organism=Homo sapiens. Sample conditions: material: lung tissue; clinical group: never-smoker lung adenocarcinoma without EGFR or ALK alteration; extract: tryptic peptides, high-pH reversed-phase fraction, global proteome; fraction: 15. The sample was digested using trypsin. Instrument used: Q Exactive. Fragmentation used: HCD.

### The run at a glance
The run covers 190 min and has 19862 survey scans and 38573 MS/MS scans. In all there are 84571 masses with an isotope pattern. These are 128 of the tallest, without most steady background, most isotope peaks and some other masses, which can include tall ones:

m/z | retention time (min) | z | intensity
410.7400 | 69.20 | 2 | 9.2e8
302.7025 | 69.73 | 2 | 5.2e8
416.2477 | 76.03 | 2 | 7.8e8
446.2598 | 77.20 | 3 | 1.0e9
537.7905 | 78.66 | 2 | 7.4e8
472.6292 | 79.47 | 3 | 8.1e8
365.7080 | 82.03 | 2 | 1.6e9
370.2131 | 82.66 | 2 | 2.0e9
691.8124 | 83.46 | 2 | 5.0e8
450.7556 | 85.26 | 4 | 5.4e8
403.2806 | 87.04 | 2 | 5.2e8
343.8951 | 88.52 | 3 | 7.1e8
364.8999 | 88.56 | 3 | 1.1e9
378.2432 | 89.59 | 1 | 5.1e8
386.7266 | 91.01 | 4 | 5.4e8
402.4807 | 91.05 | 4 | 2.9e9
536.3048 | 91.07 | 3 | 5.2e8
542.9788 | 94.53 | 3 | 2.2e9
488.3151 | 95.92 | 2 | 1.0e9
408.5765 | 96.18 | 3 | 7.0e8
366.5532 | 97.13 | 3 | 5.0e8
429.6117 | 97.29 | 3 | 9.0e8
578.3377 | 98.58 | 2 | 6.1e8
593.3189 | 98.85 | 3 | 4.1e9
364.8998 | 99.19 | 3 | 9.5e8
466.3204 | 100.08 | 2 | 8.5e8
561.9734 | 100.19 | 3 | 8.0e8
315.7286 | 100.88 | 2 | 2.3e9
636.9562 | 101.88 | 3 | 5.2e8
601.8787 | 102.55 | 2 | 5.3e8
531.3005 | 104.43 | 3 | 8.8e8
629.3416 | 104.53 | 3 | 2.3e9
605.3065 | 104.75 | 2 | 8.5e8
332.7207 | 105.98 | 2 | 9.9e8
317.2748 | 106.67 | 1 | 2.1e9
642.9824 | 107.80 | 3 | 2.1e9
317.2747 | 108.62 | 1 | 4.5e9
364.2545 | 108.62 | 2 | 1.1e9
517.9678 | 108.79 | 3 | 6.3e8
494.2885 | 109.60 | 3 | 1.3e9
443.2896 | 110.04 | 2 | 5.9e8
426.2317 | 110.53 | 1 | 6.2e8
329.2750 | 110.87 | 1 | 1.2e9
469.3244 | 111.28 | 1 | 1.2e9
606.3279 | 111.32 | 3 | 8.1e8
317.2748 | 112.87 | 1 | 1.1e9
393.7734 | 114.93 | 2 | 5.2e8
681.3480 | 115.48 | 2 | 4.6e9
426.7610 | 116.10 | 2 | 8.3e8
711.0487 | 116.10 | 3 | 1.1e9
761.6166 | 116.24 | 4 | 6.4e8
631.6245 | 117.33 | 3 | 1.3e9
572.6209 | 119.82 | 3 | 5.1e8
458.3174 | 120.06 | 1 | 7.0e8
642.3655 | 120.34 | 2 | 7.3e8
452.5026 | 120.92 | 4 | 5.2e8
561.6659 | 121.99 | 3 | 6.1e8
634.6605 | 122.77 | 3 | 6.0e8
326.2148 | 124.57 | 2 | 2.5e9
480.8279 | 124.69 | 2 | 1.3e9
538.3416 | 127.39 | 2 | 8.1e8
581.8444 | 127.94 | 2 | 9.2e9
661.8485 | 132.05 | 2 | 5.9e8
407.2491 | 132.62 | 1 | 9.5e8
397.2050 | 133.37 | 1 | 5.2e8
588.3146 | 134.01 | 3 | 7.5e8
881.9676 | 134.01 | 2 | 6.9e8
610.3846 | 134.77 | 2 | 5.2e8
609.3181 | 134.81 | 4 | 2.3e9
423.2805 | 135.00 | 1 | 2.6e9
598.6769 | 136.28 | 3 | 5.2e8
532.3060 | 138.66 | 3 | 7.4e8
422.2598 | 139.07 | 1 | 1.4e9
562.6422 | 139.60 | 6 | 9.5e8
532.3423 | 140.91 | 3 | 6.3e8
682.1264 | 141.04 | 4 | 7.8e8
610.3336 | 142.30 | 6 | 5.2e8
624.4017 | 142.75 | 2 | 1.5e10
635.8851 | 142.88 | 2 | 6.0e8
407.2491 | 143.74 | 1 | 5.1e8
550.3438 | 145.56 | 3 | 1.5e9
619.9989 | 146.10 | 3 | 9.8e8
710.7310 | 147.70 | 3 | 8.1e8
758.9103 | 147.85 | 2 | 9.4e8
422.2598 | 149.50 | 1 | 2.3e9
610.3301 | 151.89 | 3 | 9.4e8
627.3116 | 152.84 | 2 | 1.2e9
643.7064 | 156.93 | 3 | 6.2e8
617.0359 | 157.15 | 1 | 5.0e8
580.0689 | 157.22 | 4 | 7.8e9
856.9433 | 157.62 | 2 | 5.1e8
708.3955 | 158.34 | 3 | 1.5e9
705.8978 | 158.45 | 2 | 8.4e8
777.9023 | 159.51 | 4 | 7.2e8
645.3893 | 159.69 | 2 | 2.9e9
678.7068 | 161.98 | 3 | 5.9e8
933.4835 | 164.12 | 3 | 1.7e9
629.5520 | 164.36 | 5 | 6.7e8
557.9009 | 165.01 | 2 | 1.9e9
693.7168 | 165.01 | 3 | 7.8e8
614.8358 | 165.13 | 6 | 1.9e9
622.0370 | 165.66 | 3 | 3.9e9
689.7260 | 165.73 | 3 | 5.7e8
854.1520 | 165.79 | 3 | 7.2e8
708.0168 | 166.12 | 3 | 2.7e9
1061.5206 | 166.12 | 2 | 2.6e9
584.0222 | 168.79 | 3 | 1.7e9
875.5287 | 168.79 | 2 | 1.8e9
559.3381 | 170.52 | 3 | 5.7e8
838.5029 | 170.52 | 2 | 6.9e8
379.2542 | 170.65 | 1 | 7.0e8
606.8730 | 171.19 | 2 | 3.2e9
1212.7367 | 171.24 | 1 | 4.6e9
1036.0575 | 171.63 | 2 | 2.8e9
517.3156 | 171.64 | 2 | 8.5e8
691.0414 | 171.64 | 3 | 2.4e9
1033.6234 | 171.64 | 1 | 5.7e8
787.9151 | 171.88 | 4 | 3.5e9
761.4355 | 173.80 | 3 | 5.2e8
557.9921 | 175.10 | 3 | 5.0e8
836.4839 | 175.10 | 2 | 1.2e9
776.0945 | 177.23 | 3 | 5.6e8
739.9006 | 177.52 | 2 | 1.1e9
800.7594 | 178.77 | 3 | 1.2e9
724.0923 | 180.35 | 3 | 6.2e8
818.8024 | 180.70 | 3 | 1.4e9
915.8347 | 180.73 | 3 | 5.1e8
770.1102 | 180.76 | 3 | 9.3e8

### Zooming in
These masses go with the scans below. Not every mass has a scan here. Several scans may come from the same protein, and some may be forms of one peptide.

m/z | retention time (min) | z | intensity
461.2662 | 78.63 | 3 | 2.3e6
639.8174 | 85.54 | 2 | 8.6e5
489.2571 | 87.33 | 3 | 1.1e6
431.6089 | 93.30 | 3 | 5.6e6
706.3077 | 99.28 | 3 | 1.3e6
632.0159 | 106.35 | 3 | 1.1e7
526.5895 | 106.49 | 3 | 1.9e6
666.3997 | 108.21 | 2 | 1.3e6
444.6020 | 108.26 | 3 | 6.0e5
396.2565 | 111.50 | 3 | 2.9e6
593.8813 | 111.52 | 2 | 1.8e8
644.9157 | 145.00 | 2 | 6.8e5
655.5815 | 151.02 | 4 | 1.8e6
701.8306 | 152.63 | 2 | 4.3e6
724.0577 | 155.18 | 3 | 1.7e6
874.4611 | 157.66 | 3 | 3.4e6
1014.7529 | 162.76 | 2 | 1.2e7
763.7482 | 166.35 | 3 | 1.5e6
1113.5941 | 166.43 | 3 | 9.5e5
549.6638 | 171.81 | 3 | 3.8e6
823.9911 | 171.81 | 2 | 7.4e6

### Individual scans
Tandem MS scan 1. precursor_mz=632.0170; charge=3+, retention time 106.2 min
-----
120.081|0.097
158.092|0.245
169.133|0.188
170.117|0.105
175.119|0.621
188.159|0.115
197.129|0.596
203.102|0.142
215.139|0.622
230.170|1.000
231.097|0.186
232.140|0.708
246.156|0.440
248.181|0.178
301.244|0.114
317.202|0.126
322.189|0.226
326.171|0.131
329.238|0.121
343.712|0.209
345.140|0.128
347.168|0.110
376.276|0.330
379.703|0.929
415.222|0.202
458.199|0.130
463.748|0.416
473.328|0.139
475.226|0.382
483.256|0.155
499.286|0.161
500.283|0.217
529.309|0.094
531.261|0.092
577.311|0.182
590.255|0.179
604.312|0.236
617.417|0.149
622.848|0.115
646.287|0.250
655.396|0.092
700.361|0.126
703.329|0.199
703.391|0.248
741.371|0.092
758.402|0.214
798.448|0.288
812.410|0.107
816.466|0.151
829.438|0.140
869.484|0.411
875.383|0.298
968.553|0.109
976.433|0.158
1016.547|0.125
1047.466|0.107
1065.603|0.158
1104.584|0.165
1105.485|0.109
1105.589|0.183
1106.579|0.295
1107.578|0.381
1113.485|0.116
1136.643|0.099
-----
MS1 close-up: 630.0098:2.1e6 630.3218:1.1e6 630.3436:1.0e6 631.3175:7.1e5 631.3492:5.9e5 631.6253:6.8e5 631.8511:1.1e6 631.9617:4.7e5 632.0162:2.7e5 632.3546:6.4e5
Suggested sequence: (+229.16)-REQDAPVAGLQPVER
How sure: very high, 99%
Source protein: Latent-transforming growth factor beta-binding protein 2 (LTBP2, Q14767)
What each peak is: y1-NH3 at 158.09; y1 at 175.12; whole tag at 230.17; b3++ at 322.19; PVE internal at 326.17; b4++ at 379.70; b5++ at 415.22; b6++ at 463.75; y4-NH3 at 483.26; y4 at 500.28; b9++ at 577.31; b4-NH3 at 741.37; b4 at 758.40; y7 at 798.45; b5-NH3 at 812.41; b5 at 829.44; y8 at 869.48; y9 at 968.55; y10 at 1065.60; y11 at 1136.64

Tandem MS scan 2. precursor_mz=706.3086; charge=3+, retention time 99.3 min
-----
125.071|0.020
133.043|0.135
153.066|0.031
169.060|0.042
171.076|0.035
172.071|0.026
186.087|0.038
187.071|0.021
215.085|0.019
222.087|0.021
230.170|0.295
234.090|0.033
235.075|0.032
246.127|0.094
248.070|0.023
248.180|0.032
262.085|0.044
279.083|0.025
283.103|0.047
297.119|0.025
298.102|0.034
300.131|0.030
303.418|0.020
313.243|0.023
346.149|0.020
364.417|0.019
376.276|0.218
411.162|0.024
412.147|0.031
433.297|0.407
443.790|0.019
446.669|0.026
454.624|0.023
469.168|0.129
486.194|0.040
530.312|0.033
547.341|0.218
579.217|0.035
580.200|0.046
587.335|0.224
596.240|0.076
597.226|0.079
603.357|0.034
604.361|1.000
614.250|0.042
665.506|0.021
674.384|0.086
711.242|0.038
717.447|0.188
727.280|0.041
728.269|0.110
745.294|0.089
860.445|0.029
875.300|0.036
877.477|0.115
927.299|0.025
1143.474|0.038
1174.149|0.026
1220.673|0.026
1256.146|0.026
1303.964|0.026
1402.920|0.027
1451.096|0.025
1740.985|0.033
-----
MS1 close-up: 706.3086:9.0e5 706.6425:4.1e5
Suggested sequence: QGENGQMM(+15.99)SC(+57.02)TC(+57.02)LGNGK(+229.16)
How sure: very high, 99%
Source protein: Fibronectin (FN1, P02751)
What each peak is: Imm-C(cam) at 133.04; b2-NH3 at 169.06; NG internal at 172.07; b2 at 186.09; GE internal at 187.07; whole tag at 230.17; C(+57.02)T-CO internal at 234.09; M(+15.99)S internal at 235.08; SC(+57.02) internal at 248.07; C(+57.02)T internal at 262.09; MM(+15.99) internal at 279.08; b3-H2O at 297.12; b3-NH3 at 298.10; NGQ internal at 300.13; y1 at 376.28; b4-H2O at 411.16; b4-NH3 at 412.15; y2 at 433.30; b5-NH3 at 469.17; b5 at 486.19; y3-NH3 at 530.31; y3 at 547.34; y4-NH3 at 587.34; b6-H2O at 596.24; b6-NH3 at 597.23; y4 at 604.36; b6 at 614.25; y5 at 717.45; b7-H2O at 727.28; b7-NH3 at 728.27; b7 at 745.29; y6-NH3 at 860.45; b8-NH3 at 875.30; y6 at 877.48

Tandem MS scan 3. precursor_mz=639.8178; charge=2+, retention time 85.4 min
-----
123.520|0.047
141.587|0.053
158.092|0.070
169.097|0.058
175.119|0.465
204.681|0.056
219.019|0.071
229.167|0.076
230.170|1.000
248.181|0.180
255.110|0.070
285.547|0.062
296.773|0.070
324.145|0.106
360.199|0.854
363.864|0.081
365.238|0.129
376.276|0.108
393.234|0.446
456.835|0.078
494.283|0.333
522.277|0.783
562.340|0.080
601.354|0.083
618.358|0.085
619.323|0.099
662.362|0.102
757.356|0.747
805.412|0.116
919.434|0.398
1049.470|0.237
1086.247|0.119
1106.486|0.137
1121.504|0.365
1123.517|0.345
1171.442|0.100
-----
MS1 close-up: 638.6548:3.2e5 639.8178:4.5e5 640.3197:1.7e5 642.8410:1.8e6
Suggested sequence: (+229.16)-YEPAGGDANR
How sure: high, 95%
Source protein: Latent-transforming growth factor beta-binding protein 2 (LTBP2, Q14767)
What each peak is: y1-NH3 at 158.09; PA internal at 169.10; y1 at 175.12; whole tag at 230.17; y3 at 360.20; a1 at 365.24; b1 at 393.23; a2 at 494.28; b2 at 522.28; b3 at 619.32; y8 at 757.36; b7 at 919.43

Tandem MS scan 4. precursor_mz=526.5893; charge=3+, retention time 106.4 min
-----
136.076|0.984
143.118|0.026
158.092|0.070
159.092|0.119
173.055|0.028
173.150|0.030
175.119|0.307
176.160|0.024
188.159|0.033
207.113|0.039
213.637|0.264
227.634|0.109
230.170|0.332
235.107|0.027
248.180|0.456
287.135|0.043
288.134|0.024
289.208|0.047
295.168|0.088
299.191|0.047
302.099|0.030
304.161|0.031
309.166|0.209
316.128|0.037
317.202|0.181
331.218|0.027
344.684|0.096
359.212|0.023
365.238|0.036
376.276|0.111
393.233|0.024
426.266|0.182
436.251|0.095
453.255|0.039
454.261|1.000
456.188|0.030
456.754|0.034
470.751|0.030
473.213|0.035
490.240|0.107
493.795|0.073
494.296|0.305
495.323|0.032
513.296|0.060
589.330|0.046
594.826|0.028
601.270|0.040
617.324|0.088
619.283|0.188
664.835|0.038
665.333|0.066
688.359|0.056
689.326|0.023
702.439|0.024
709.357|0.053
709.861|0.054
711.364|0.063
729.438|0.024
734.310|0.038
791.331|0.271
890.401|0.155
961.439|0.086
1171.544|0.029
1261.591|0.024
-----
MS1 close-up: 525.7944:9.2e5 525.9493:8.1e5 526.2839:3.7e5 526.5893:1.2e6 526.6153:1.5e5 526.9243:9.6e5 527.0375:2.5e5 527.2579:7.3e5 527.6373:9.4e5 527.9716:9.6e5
Suggested sequence: (+229.16)-SHYAVGDEWER
How sure: very high, 99%
Source protein: Fibronectin (FN1, P02751)
What each peak is: Imm-Y at 136.08; y1-NH3 at 158.09; Imm-W at 159.09; GD internal at 173.06; y1 at 175.12; YA-CO internal at 207.11; b2++ at 227.63; whole tag at 230.17; YA internal at 235.11; y2-NH3 at 287.14; EW-CO internal at 288.13; a1 at 289.21; GDE internal at 302.10; y2 at 304.16; b3++ at 309.17; EW internal at 316.13; b1 at 317.20; b4++ at 344.68; a2 at 426.27; b2-H2O at 436.25; b2 at 454.26; y3-NH3 at 473.21; y3 at 490.24; a3 at 589.33; y4-H2O at 601.27; b3 at 617.32; y4 at 619.28; b4 at 688.36; y5 at 734.31; y6 at 791.33; y7 at 890.40; y8 at 961.44

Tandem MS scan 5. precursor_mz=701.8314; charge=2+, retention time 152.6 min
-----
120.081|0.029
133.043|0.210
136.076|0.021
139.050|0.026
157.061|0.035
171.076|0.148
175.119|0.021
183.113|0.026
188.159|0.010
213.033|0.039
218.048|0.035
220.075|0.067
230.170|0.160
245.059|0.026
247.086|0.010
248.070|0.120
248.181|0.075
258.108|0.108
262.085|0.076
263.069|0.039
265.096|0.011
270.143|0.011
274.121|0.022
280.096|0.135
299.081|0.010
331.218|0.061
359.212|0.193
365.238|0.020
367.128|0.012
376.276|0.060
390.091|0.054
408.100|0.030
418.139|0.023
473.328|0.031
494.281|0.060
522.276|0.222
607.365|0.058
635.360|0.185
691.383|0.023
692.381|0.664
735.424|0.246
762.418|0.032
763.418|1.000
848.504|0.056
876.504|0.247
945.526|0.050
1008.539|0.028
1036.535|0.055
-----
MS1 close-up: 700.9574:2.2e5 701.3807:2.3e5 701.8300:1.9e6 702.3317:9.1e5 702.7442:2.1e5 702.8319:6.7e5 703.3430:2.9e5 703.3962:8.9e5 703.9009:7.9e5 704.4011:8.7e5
Suggested sequence: (+229.16)-EYLGAIC(+57.02)SC(+57.02)T
How sure: very high, 99%
Source protein: Fibronectin (FN1, P02751)
What each peak is: Imm-C(cam) at 133.04; Imm-Y at 136.08; C(+57.02)S-CO internal at 220.08; whole tag at 230.17; C(+57.02)S internal at 248.07; y2-H2O at 262.09; IC(+57.02) internal at 274.12; y2 at 280.10; a1 at 331.22; b1 at 359.21; y3 at 367.13; C(+57.02)SC(+57.02)-H2O internal at 390.09; C(+57.02)SC(+57.02) internal at 408.10; a2 at 494.28; b2 at 522.28; a3 at 607.37; b3 at 635.36; b4 at 692.38; a5 at 735.42; b5 at 763.42; a6 at 848.50; b6 at 876.50; a7 at 1008.54; b7 at 1036.54

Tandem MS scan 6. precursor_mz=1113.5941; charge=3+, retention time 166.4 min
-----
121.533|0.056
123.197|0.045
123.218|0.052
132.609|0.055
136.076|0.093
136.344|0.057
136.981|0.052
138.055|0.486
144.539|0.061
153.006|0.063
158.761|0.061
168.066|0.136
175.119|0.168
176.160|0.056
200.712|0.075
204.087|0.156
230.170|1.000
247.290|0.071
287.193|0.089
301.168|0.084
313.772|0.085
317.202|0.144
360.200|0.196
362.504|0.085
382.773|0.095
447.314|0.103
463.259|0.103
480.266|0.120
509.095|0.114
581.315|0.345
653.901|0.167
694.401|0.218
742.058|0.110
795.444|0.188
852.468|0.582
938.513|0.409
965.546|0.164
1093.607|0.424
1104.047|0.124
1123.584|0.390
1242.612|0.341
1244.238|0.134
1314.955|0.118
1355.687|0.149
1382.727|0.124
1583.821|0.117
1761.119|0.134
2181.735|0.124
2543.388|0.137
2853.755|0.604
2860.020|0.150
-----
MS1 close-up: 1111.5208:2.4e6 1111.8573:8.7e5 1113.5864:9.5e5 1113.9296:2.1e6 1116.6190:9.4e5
Suggested sequence: (+229.16)-SYTITGLQPGTDYK(+229.16)IYLYTLNDNAR
How sure: very high, 99%
Source protein: Fibronectin (FN1, P02751)
What each peak is: Imm-Y at 136.08; y1 at 175.12; whole tag at 230.17; b1 at 317.20; y3 at 360.20; b2 at 480.27; b3 at 581.32; b4 at 694.40; b5 at 795.44; b6 at 852.47; y13++ at 938.51; b7 at 965.55; b8 at 1093.61; y17++ at 1123.58; y10 at 1242.61; y11 at 1355.69

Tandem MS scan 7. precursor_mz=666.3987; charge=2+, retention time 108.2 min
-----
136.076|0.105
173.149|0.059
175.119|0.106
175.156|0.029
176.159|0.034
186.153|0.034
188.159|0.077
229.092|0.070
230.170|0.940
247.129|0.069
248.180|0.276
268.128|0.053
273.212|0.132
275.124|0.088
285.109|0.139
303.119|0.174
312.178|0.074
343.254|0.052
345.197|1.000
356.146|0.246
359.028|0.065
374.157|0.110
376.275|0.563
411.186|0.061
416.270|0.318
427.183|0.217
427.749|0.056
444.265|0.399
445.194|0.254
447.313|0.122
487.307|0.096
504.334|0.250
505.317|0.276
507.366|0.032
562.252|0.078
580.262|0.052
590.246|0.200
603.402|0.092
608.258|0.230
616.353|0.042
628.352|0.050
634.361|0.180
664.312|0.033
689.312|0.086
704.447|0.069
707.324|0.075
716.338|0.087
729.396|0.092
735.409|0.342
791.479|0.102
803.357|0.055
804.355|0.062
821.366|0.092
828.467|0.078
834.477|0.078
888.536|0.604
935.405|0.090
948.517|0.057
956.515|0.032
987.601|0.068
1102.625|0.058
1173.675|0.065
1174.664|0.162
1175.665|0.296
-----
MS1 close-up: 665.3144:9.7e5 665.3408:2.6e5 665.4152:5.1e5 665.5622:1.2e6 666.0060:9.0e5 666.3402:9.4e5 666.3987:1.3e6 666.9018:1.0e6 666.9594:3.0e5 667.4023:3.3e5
Suggested sequence: (+229.16)-DVPSTVQK(+229.16)
How sure: very high, 99%
Source protein: Fibronectin (FN1, P02751)
What each peak is: whole tag at 230.17; b1 at 345.20; y1 at 376.28; a2 at 416.27; b2 at 444.27; y2-NH3 at 487.31; y2 at 504.33; y3 at 603.40; b4 at 628.35; y4 at 704.45; b5 at 729.40; y5 at 791.48; b6 at 828.47; y6 at 888.54; b7 at 956.52; y7 at 987.60

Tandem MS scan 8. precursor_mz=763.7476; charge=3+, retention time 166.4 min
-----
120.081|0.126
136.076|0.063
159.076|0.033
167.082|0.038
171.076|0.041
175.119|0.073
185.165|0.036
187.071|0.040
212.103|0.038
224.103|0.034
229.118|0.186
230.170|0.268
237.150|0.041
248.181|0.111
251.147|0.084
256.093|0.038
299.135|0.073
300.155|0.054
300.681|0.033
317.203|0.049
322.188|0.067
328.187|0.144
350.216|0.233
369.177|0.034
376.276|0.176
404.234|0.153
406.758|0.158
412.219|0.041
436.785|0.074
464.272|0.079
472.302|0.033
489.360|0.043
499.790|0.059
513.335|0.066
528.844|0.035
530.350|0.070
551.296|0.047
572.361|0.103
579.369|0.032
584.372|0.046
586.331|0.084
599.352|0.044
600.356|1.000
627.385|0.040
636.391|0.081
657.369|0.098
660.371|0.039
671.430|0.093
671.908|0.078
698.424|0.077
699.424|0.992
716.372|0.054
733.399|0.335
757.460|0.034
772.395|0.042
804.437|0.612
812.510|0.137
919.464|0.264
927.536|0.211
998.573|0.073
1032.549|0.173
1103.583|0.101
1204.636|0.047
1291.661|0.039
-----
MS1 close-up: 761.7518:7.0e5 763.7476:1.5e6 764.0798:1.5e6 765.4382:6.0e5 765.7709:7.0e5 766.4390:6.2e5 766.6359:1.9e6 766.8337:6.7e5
Suggested sequence: (+229.16)-SSPVVIDASTAIDAPSNLRF
How sure: very high, 99%
Source protein: Fibronectin (FN1, P02751)
What each peak is: Imm-F at 120.08; AS internal at 159.08; DA internal at 187.07; ID internal at 229.12; whole tag at 230.17; PSN internal at 299.14; IDA internal at 300.16; b1 at 317.20; y2 at 322.19; VID internal at 328.19; b2 at 404.23; PSNL internal at 412.22; a4 at 572.36; b4 at 600.36; a5 at 671.43; b5 at 699.42; y6-NH3 at 716.37; y6 at 733.40; y7 at 804.44; b6 at 812.51; y8 at 919.46; b7 at 927.54; b8 at 998.57; y9 at 1032.55; y10 at 1103.58; y11 at 1204.64; y12 at 1291.66

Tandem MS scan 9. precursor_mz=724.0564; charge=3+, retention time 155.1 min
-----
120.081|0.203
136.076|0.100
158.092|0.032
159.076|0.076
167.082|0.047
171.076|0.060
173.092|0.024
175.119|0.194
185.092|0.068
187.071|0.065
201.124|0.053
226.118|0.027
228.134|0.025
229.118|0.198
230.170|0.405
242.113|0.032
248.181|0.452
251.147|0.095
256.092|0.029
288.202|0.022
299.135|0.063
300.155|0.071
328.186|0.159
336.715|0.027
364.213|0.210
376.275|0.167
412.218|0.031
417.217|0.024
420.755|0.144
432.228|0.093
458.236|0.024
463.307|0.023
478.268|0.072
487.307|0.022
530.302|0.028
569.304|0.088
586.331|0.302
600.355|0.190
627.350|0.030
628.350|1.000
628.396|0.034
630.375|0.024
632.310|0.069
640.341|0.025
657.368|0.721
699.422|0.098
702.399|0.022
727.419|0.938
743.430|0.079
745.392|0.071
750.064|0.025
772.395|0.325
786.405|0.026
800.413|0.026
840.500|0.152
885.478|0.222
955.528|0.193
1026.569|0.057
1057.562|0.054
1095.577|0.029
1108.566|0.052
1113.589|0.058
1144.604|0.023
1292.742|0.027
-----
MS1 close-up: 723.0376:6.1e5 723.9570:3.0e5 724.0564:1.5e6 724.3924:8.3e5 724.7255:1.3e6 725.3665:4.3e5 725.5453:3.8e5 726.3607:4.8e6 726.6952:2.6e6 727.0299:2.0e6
Suggested sequence: (+229.16)-S(+27.99)SPVVIDASTAIDAPSNLR
How sure: low, 45%
Lower-ranked matches: (+229.16)-SS(+27.99)PVVIDASTAIDAPSNLR - low, 45%
Source protein: Fibronectin (FN1, P02751)
What each peak is, assuming the first: y1-NH3 at 158.09; AS internal at 159.08; SP-H2O internal at 167.08; TA internal at 173.09; y1 at 175.12; SP internal at 185.09; DA internal at 187.07; ID-CO internal at 201.12; NL internal at 228.13; ID internal at 229.12; whole tag at 230.17; y2 at 288.20; PSN internal at 299.14; IDA internal at 300.16; VID internal at 328.19; PSNL internal at 412.22; b2 at 432.23; y5-NH3 at 569.30; y5 at 586.33; a4 at 600.36; b4 at 628.35; y6-NH3 at 640.34; y6 at 657.37; a5 at 699.42; b5 at 727.42; y7 at 772.40; b6 at 840.50; y8 at 885.48; b7 at 955.53; b8 at 1026.57; y10 at 1057.56; b9 at 1113.59; y11 at 1144.60

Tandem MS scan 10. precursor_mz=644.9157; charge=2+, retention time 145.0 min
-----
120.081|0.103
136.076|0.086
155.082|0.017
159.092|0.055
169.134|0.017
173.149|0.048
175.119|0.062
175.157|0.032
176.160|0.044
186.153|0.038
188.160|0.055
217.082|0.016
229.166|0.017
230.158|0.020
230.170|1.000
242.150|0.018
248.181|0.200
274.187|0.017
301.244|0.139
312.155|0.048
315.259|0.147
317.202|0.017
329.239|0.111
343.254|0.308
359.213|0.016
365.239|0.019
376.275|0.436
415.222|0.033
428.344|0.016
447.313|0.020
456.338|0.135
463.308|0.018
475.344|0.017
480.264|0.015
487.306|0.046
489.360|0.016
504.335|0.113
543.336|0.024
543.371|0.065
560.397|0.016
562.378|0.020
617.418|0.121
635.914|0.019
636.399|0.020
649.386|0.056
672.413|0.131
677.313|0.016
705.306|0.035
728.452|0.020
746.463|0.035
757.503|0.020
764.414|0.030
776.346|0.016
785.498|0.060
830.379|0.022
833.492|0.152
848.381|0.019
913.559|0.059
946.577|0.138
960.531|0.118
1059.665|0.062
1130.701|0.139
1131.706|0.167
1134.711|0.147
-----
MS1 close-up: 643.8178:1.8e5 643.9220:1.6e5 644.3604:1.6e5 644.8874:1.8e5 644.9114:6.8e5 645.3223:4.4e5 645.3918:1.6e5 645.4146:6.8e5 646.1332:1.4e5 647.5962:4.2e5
Suggested sequence: (+229.16)-LISELQK(+229.16)
How sure: very high, 98%
Source protein: Telomere-associated protein RIF1 (RIF1, Q5UIP0)
What each peak is: whole tag at 230.17; a1 at 315.26; b1 at 343.25; y1 at 376.28; a2 at 428.34; b2 at 456.34; y2-NH3 at 487.31; y2 at 504.34; b3 at 543.37; y3 at 617.42; p-H2O++ at 635.91; p-NH3++ at 636.40; b4 at 672.41; y4-H2O at 728.45; y4 at 746.46; a5 at 757.50; b5 at 785.50; y5 at 833.49; b6 at 913.56; y6 at 946.58

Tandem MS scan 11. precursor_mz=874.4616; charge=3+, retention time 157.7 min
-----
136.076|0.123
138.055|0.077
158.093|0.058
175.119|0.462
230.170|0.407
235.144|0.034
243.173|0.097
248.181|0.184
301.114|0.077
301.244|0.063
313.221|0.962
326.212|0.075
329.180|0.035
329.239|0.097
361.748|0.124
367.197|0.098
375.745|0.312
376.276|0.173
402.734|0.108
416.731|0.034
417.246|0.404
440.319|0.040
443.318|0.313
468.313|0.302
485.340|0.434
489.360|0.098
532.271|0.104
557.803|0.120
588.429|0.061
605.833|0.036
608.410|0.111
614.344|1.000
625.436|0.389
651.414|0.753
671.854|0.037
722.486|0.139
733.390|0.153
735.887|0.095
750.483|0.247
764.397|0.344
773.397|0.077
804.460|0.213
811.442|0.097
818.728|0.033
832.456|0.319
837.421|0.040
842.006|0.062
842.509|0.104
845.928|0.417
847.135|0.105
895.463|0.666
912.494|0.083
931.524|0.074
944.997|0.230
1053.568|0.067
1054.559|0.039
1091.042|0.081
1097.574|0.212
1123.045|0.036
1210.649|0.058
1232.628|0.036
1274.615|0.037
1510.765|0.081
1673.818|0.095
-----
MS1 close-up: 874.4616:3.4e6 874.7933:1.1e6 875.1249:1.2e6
Suggested sequence: (+229.16)-VRPC(+47.98)VVYGGADIGQQIRDLER
How sure: high, 90%
Source protein: ATP-dependent RNA helicase DDX3X (DDX3X, O00571) (or a close relative)
What each peak is: Imm-Y at 136.08; y1-NH3 at 158.09; y1 at 175.12; whole tag at 230.17; b2++ at 243.17; GGAD internal at 301.11; a1 at 301.24; b1 at 329.24; b4++ at 367.20; b5++ at 416.73; y3 at 417.25; b2-NH3 at 468.31; b2 at 485.34; y4 at 532.27; y9++ at 557.80; y10-NH3++ at 605.83; y10++ at 614.34; y11++ at 671.85; b4 at 733.39; y13++ at 735.89; y14++ at 764.40; a5 at 804.46; b5 at 832.46; y15-NH3++ at 837.42; y15++ at 845.93; y16++ at 895.46; y7-NH3 at 912.49; b6 at 931.52; y17++ at 945.00; y9-NH3 at 1097.57; y10-NH3 at 1210.65; y14-NH3 at 1510.77; y15-NH3 at 1673.82

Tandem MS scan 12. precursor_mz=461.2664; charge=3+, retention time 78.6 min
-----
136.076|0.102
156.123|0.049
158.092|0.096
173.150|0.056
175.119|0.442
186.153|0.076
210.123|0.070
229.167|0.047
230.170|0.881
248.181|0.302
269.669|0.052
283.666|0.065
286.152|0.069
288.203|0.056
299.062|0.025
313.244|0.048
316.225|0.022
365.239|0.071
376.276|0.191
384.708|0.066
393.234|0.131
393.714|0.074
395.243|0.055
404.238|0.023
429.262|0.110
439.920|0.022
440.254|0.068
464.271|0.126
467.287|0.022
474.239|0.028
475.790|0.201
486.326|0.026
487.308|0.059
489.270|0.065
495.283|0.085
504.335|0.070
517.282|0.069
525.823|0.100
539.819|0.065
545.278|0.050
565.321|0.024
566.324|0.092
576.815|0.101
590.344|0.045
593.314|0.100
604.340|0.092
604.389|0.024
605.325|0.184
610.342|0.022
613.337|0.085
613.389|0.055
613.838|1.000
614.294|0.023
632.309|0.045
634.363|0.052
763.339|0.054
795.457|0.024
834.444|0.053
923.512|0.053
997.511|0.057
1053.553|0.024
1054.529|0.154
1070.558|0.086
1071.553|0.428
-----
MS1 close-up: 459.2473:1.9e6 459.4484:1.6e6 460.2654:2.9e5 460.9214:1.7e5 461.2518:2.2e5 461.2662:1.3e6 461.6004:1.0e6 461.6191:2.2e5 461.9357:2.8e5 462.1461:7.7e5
Suggested sequence: (+229.16)-YAEK(+229.16)QER
How sure: very high, 98%
Source protein: Calponin-1 (CNN1, P51911)
What each peak is: Imm-Y at 136.08; y1-NH3 at 158.09; y1 at 175.12; whole tag at 230.17; y2-H2O at 286.15; a1 at 365.24; b1 at 393.23; y4++ at 395.24; b2 at 464.27; b4++ at 475.79; y6++ at 495.28; b5++ at 539.82; a3 at 565.32; b3 at 593.31; b6++ at 604.34

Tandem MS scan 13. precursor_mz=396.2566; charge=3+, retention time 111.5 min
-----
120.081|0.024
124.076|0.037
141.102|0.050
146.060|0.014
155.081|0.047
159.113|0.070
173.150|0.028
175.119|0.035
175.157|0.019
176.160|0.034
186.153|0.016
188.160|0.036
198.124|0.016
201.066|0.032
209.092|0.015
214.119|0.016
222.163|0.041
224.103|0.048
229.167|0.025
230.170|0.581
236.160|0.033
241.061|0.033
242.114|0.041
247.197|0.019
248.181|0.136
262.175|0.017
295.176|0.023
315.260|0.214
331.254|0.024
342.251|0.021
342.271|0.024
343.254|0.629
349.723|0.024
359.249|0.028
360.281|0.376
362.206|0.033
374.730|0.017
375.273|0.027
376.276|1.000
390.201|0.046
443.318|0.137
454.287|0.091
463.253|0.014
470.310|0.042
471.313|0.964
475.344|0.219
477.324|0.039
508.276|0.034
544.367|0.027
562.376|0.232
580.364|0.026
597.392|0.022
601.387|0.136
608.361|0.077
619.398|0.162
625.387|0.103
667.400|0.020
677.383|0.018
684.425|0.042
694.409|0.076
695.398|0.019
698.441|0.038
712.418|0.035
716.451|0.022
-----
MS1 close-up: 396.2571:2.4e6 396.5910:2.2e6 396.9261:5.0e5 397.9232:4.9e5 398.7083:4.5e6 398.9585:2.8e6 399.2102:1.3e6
Suggested sequence: (+229.16)-LQPGSVK(+229.16)
How sure: very high, 99%
Source protein: Calponin-1 (CNN1, P51911) (or a close relative)
What each peak is: PG internal at 155.08; PGS-H2O internal at 224.10; whole tag at 230.17; PGS internal at 242.11; a1 at 315.26; b1 at 343.25; y5-H2O++ at 349.72; y1-NH3 at 359.25; y1 at 376.28; a2 at 443.32; b2-NH3 at 454.29; b2 at 471.31; y2 at 475.34; y3-H2O at 544.37; y3 at 562.38; a4 at 597.39; y4-H2O at 601.39; b4-NH3 at 608.36; y4 at 619.40; b4 at 625.39; a5 at 684.43; b5-H2O at 694.41; b5-NH3 at 695.40; y5-H2O at 698.44; b5 at 712.42; y5 at 716.45

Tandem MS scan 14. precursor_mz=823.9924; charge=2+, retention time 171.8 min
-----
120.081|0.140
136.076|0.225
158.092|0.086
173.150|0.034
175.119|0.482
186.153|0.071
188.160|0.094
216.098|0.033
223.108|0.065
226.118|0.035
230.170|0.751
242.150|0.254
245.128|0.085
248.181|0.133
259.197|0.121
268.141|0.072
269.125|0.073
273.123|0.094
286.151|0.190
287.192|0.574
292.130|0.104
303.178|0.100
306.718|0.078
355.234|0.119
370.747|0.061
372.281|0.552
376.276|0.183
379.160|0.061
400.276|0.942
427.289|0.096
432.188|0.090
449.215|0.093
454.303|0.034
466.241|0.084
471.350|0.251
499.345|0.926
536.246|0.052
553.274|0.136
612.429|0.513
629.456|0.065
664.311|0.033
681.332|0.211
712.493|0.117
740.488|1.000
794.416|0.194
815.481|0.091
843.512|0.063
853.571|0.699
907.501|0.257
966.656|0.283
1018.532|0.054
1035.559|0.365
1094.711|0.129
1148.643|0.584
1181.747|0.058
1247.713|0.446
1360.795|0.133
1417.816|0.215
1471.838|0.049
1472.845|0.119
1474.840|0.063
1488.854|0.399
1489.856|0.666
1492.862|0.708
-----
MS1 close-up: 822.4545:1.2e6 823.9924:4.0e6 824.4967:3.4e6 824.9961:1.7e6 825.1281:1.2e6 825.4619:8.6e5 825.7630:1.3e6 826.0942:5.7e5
Suggested sequence: (+229.16)-GLVLQLIQSYQR
How sure: very high, 99%
Source protein: Sentrin-specific protease 3 (SENP3, Q9H4L4)
What each peak is: Imm-Y at 136.08; y1-NH3 at 158.09; y1 at 175.12; QS internal at 216.10; whole tag at 230.17; LQ internal at 242.15; a1 at 259.20; y2-NH3 at 286.15; b1 at 287.19; YQ internal at 292.13; y2 at 303.18; LQL internal at 355.23; a2 at 372.28; QSY internal at 379.16; b2 at 400.28; y3-NH3 at 449.22; LVLQ internal at 454.30; y3 at 466.24; a3 at 471.35; b3 at 499.35; y4-NH3 at 536.25; y4 at 553.27; b4 at 612.43; y5-NH3 at 664.31; y5 at 681.33; a5 at 712.49; b5 at 740.49; y6 at 794.42; p-NH3++ at 815.48; b6 at 853.57; y7 at 907.50; b7 at 966.66; y8-NH3 at 1018.53; y8 at 1035.56; b8 at 1094.71; y9 at 1148.64; b9 at 1181.75; y10 at 1247.71; y11 at 1360.80

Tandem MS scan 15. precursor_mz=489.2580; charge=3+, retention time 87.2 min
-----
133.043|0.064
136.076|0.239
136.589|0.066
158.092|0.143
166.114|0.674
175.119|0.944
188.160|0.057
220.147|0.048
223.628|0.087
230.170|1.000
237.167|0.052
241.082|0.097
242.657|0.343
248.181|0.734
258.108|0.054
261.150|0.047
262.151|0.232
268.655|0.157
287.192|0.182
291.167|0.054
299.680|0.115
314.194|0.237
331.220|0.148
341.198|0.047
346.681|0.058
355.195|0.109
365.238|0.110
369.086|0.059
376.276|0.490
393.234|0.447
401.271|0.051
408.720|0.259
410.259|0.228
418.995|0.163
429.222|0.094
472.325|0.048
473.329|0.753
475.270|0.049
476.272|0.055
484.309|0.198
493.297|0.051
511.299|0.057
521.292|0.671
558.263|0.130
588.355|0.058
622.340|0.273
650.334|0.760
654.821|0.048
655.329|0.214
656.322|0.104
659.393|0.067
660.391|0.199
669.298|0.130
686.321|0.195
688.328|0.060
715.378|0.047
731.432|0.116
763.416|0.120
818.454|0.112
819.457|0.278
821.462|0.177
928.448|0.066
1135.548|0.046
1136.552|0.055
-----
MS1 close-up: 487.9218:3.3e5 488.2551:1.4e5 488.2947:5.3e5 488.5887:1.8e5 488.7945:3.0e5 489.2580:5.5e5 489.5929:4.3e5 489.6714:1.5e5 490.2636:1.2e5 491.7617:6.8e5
Suggested sequence: (+229.16)-YQEIQEDRR
How sure: very high, 98%
Source protein: Coiled-coil domain-containing protein 9B (CCDC9B, Q6ZUT6)
What each peak is: Imm-Y at 136.08; y1-NH3 at 158.09; y2++ at 166.11; y1 at 175.12; y3++ at 223.63; whole tag at 230.17; QE internal at 258.11; y2-NH3 at 314.19; y2 at 331.22; a1 at 365.24; b1 at 393.23; y6++ at 408.72; y3-NH3 at 429.22; a2 at 493.30; b2 at 521.29; y4-NH3 at 558.26; a3 at 622.34; b3 at 650.33; y5-NH3 at 686.32; b4 at 763.42; y7-NH3 at 928.45; b7 at 1135.55; b7 iso1 at 1136.55

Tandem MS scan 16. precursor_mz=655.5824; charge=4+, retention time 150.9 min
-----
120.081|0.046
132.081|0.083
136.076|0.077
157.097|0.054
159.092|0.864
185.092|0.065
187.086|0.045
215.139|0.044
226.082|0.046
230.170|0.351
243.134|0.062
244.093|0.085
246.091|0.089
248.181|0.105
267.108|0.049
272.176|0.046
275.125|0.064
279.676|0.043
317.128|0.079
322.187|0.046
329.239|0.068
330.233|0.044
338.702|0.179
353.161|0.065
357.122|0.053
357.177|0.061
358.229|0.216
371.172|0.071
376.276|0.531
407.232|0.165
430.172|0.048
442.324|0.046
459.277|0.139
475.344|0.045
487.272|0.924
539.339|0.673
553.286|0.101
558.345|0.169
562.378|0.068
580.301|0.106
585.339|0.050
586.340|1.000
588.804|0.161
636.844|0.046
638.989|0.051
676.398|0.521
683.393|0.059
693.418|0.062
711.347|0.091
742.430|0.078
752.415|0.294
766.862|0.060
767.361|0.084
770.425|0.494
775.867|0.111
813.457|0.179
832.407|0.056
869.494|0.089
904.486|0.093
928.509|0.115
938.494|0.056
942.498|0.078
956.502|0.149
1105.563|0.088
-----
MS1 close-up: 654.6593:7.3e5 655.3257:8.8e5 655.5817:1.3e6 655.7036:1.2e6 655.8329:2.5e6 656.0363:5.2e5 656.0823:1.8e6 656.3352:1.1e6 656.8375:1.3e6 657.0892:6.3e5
Suggested sequence: (+229.16)-QEVPSWLENMAYEHHYK(+229.16)
How sure: very high, 99%
Source protein: ATP-dependent RNA helicase DDX3X (DDX3X, O00571) (or a close relative)
What each peak is: Imm-Y at 136.08; PS-CO internal at 157.10; Imm-W at 159.09; PS internal at 185.09; LE-CO internal at 215.14; EN-H2O internal at 226.08; whole tag at 230.17; LE internal at 243.13; EN internal at 244.09; NM internal at 246.09; EH internal at 267.11; HH internal at 275.13; NMA internal at 317.13; a1 at 330.23; y3++ at 338.70; PSW-H2O internal at 353.16; LEN internal at 357.18; b1 at 358.23; PSW internal at 371.17; y1 at 376.28; y4++ at 407.23; YEH internal at 430.17; a2 at 459.28; b2 at 487.27; y2 at 539.34; y6++ at 553.29; a3 at 558.35; b3 at 586.34; y7++ at 588.80; y3 at 676.40; b4 at 683.39; y9++ at 711.35; a5 at 742.43; b5-H2O at 752.42; y10-H2O++ at 766.86; y10-NH3++ at 767.36; b5 at 770.43; y10++ at 775.87; y4 at 813.46; y11++ at 832.41; a6 at 928.51; b6-H2O at 938.49; y5 at 942.50; b6 at 956.50; y6 at 1105.56

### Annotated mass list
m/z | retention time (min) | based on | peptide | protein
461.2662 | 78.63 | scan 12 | (+229.16)-YAEK(+229.16)QER | CNN1
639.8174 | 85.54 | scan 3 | (+229.16)-YEPAGGDANR | LTBP2
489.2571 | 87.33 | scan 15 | (+229.16)-YQEIQEDRR | CCDC9B
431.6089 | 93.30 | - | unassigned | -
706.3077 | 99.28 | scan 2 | QGENGQMM(+15.99)SC(+57.02)TC(+57.02)LGNGK(+229.16) | FN1
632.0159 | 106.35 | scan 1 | (+229.16)-REQDAPVAGLQPVER | LTBP2
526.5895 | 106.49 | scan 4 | (+229.16)-SHYAVGDEWER | FN1
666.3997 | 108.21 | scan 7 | (+229.16)-DVPSTVQK(+229.16) | FN1
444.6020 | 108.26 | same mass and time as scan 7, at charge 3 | (+229.16)-DVPSTVQK(+229.16) | FN1
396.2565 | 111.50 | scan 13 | (+229.16)-LQPGSVK(+229.16) | CNN1 (or a close relative)
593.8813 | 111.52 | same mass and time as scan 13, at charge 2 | (+229.16)-LQPGSVK(+229.16) | CNN1 (or a close relative)
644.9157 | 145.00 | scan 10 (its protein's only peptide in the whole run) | (+229.16)-LISELQK(+229.16) | RIF1 (rests on one peptide)
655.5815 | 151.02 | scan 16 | (+229.16)-QEVPSWLENMAYEHHYK(+229.16) | DDX3X (or a close relative)
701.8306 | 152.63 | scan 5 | (+229.16)-EYLGAIC(+57.02)SC(+57.02)T | FN1
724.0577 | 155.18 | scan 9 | (+229.16)-S(+27.99)SPVVIDASTAIDAPSNLR (site uncertain) | FN1
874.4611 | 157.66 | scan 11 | (+229.16)-VRPC(+47.98)VVYGGADIGQQIRDLER | DDX3X (or a close relative)
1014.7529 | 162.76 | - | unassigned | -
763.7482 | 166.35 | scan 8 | (+229.16)-SSPVVIDASTAIDAPSNLRF | FN1
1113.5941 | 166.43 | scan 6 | (+229.16)-SYTITGLQPGTDYK(+229.16)IYLYTLNDNAR | FN1
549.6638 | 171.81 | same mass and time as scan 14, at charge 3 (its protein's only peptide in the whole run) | (+229.16)-GLVLQLIQSYQR | SENP3 (rests on one peptide)
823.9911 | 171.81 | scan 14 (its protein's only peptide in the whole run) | (+229.16)-GLVLQLIQSYQR | SENP3 (rests on one peptide)

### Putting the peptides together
- Scans 1 and 3: 2 peptides of Latent-transforming growth factor beta-binding protein 2 (LTBP2, Q14767). These scans cover residues 43-52 and 73-87 of its 1821 residues.
- Scans 2, 4, 5, 6, 7, 8 and 9: 7 peptides of Fibronectin (FN1, P02751). These scans cover residues 1958-2002, 2103-2110, 2304-2314, 2358-2374 and 2402-2411 of its 2477 residues.
- Scans 11 and 16: 2 peptides of ATP-dependent RNA helicase DDX3X (DDX3X, O00571). These scans cover residues 295-315 and 565-581 of its 662 residues. Each could also come from a close relative.
- Scans 12 and 13: 2 peptides of Calponin-1 (CNN1, P51911). These scans cover residues 67-73 and 144-150 of its 297 residues. 1 of the peptides could also come from a close relative.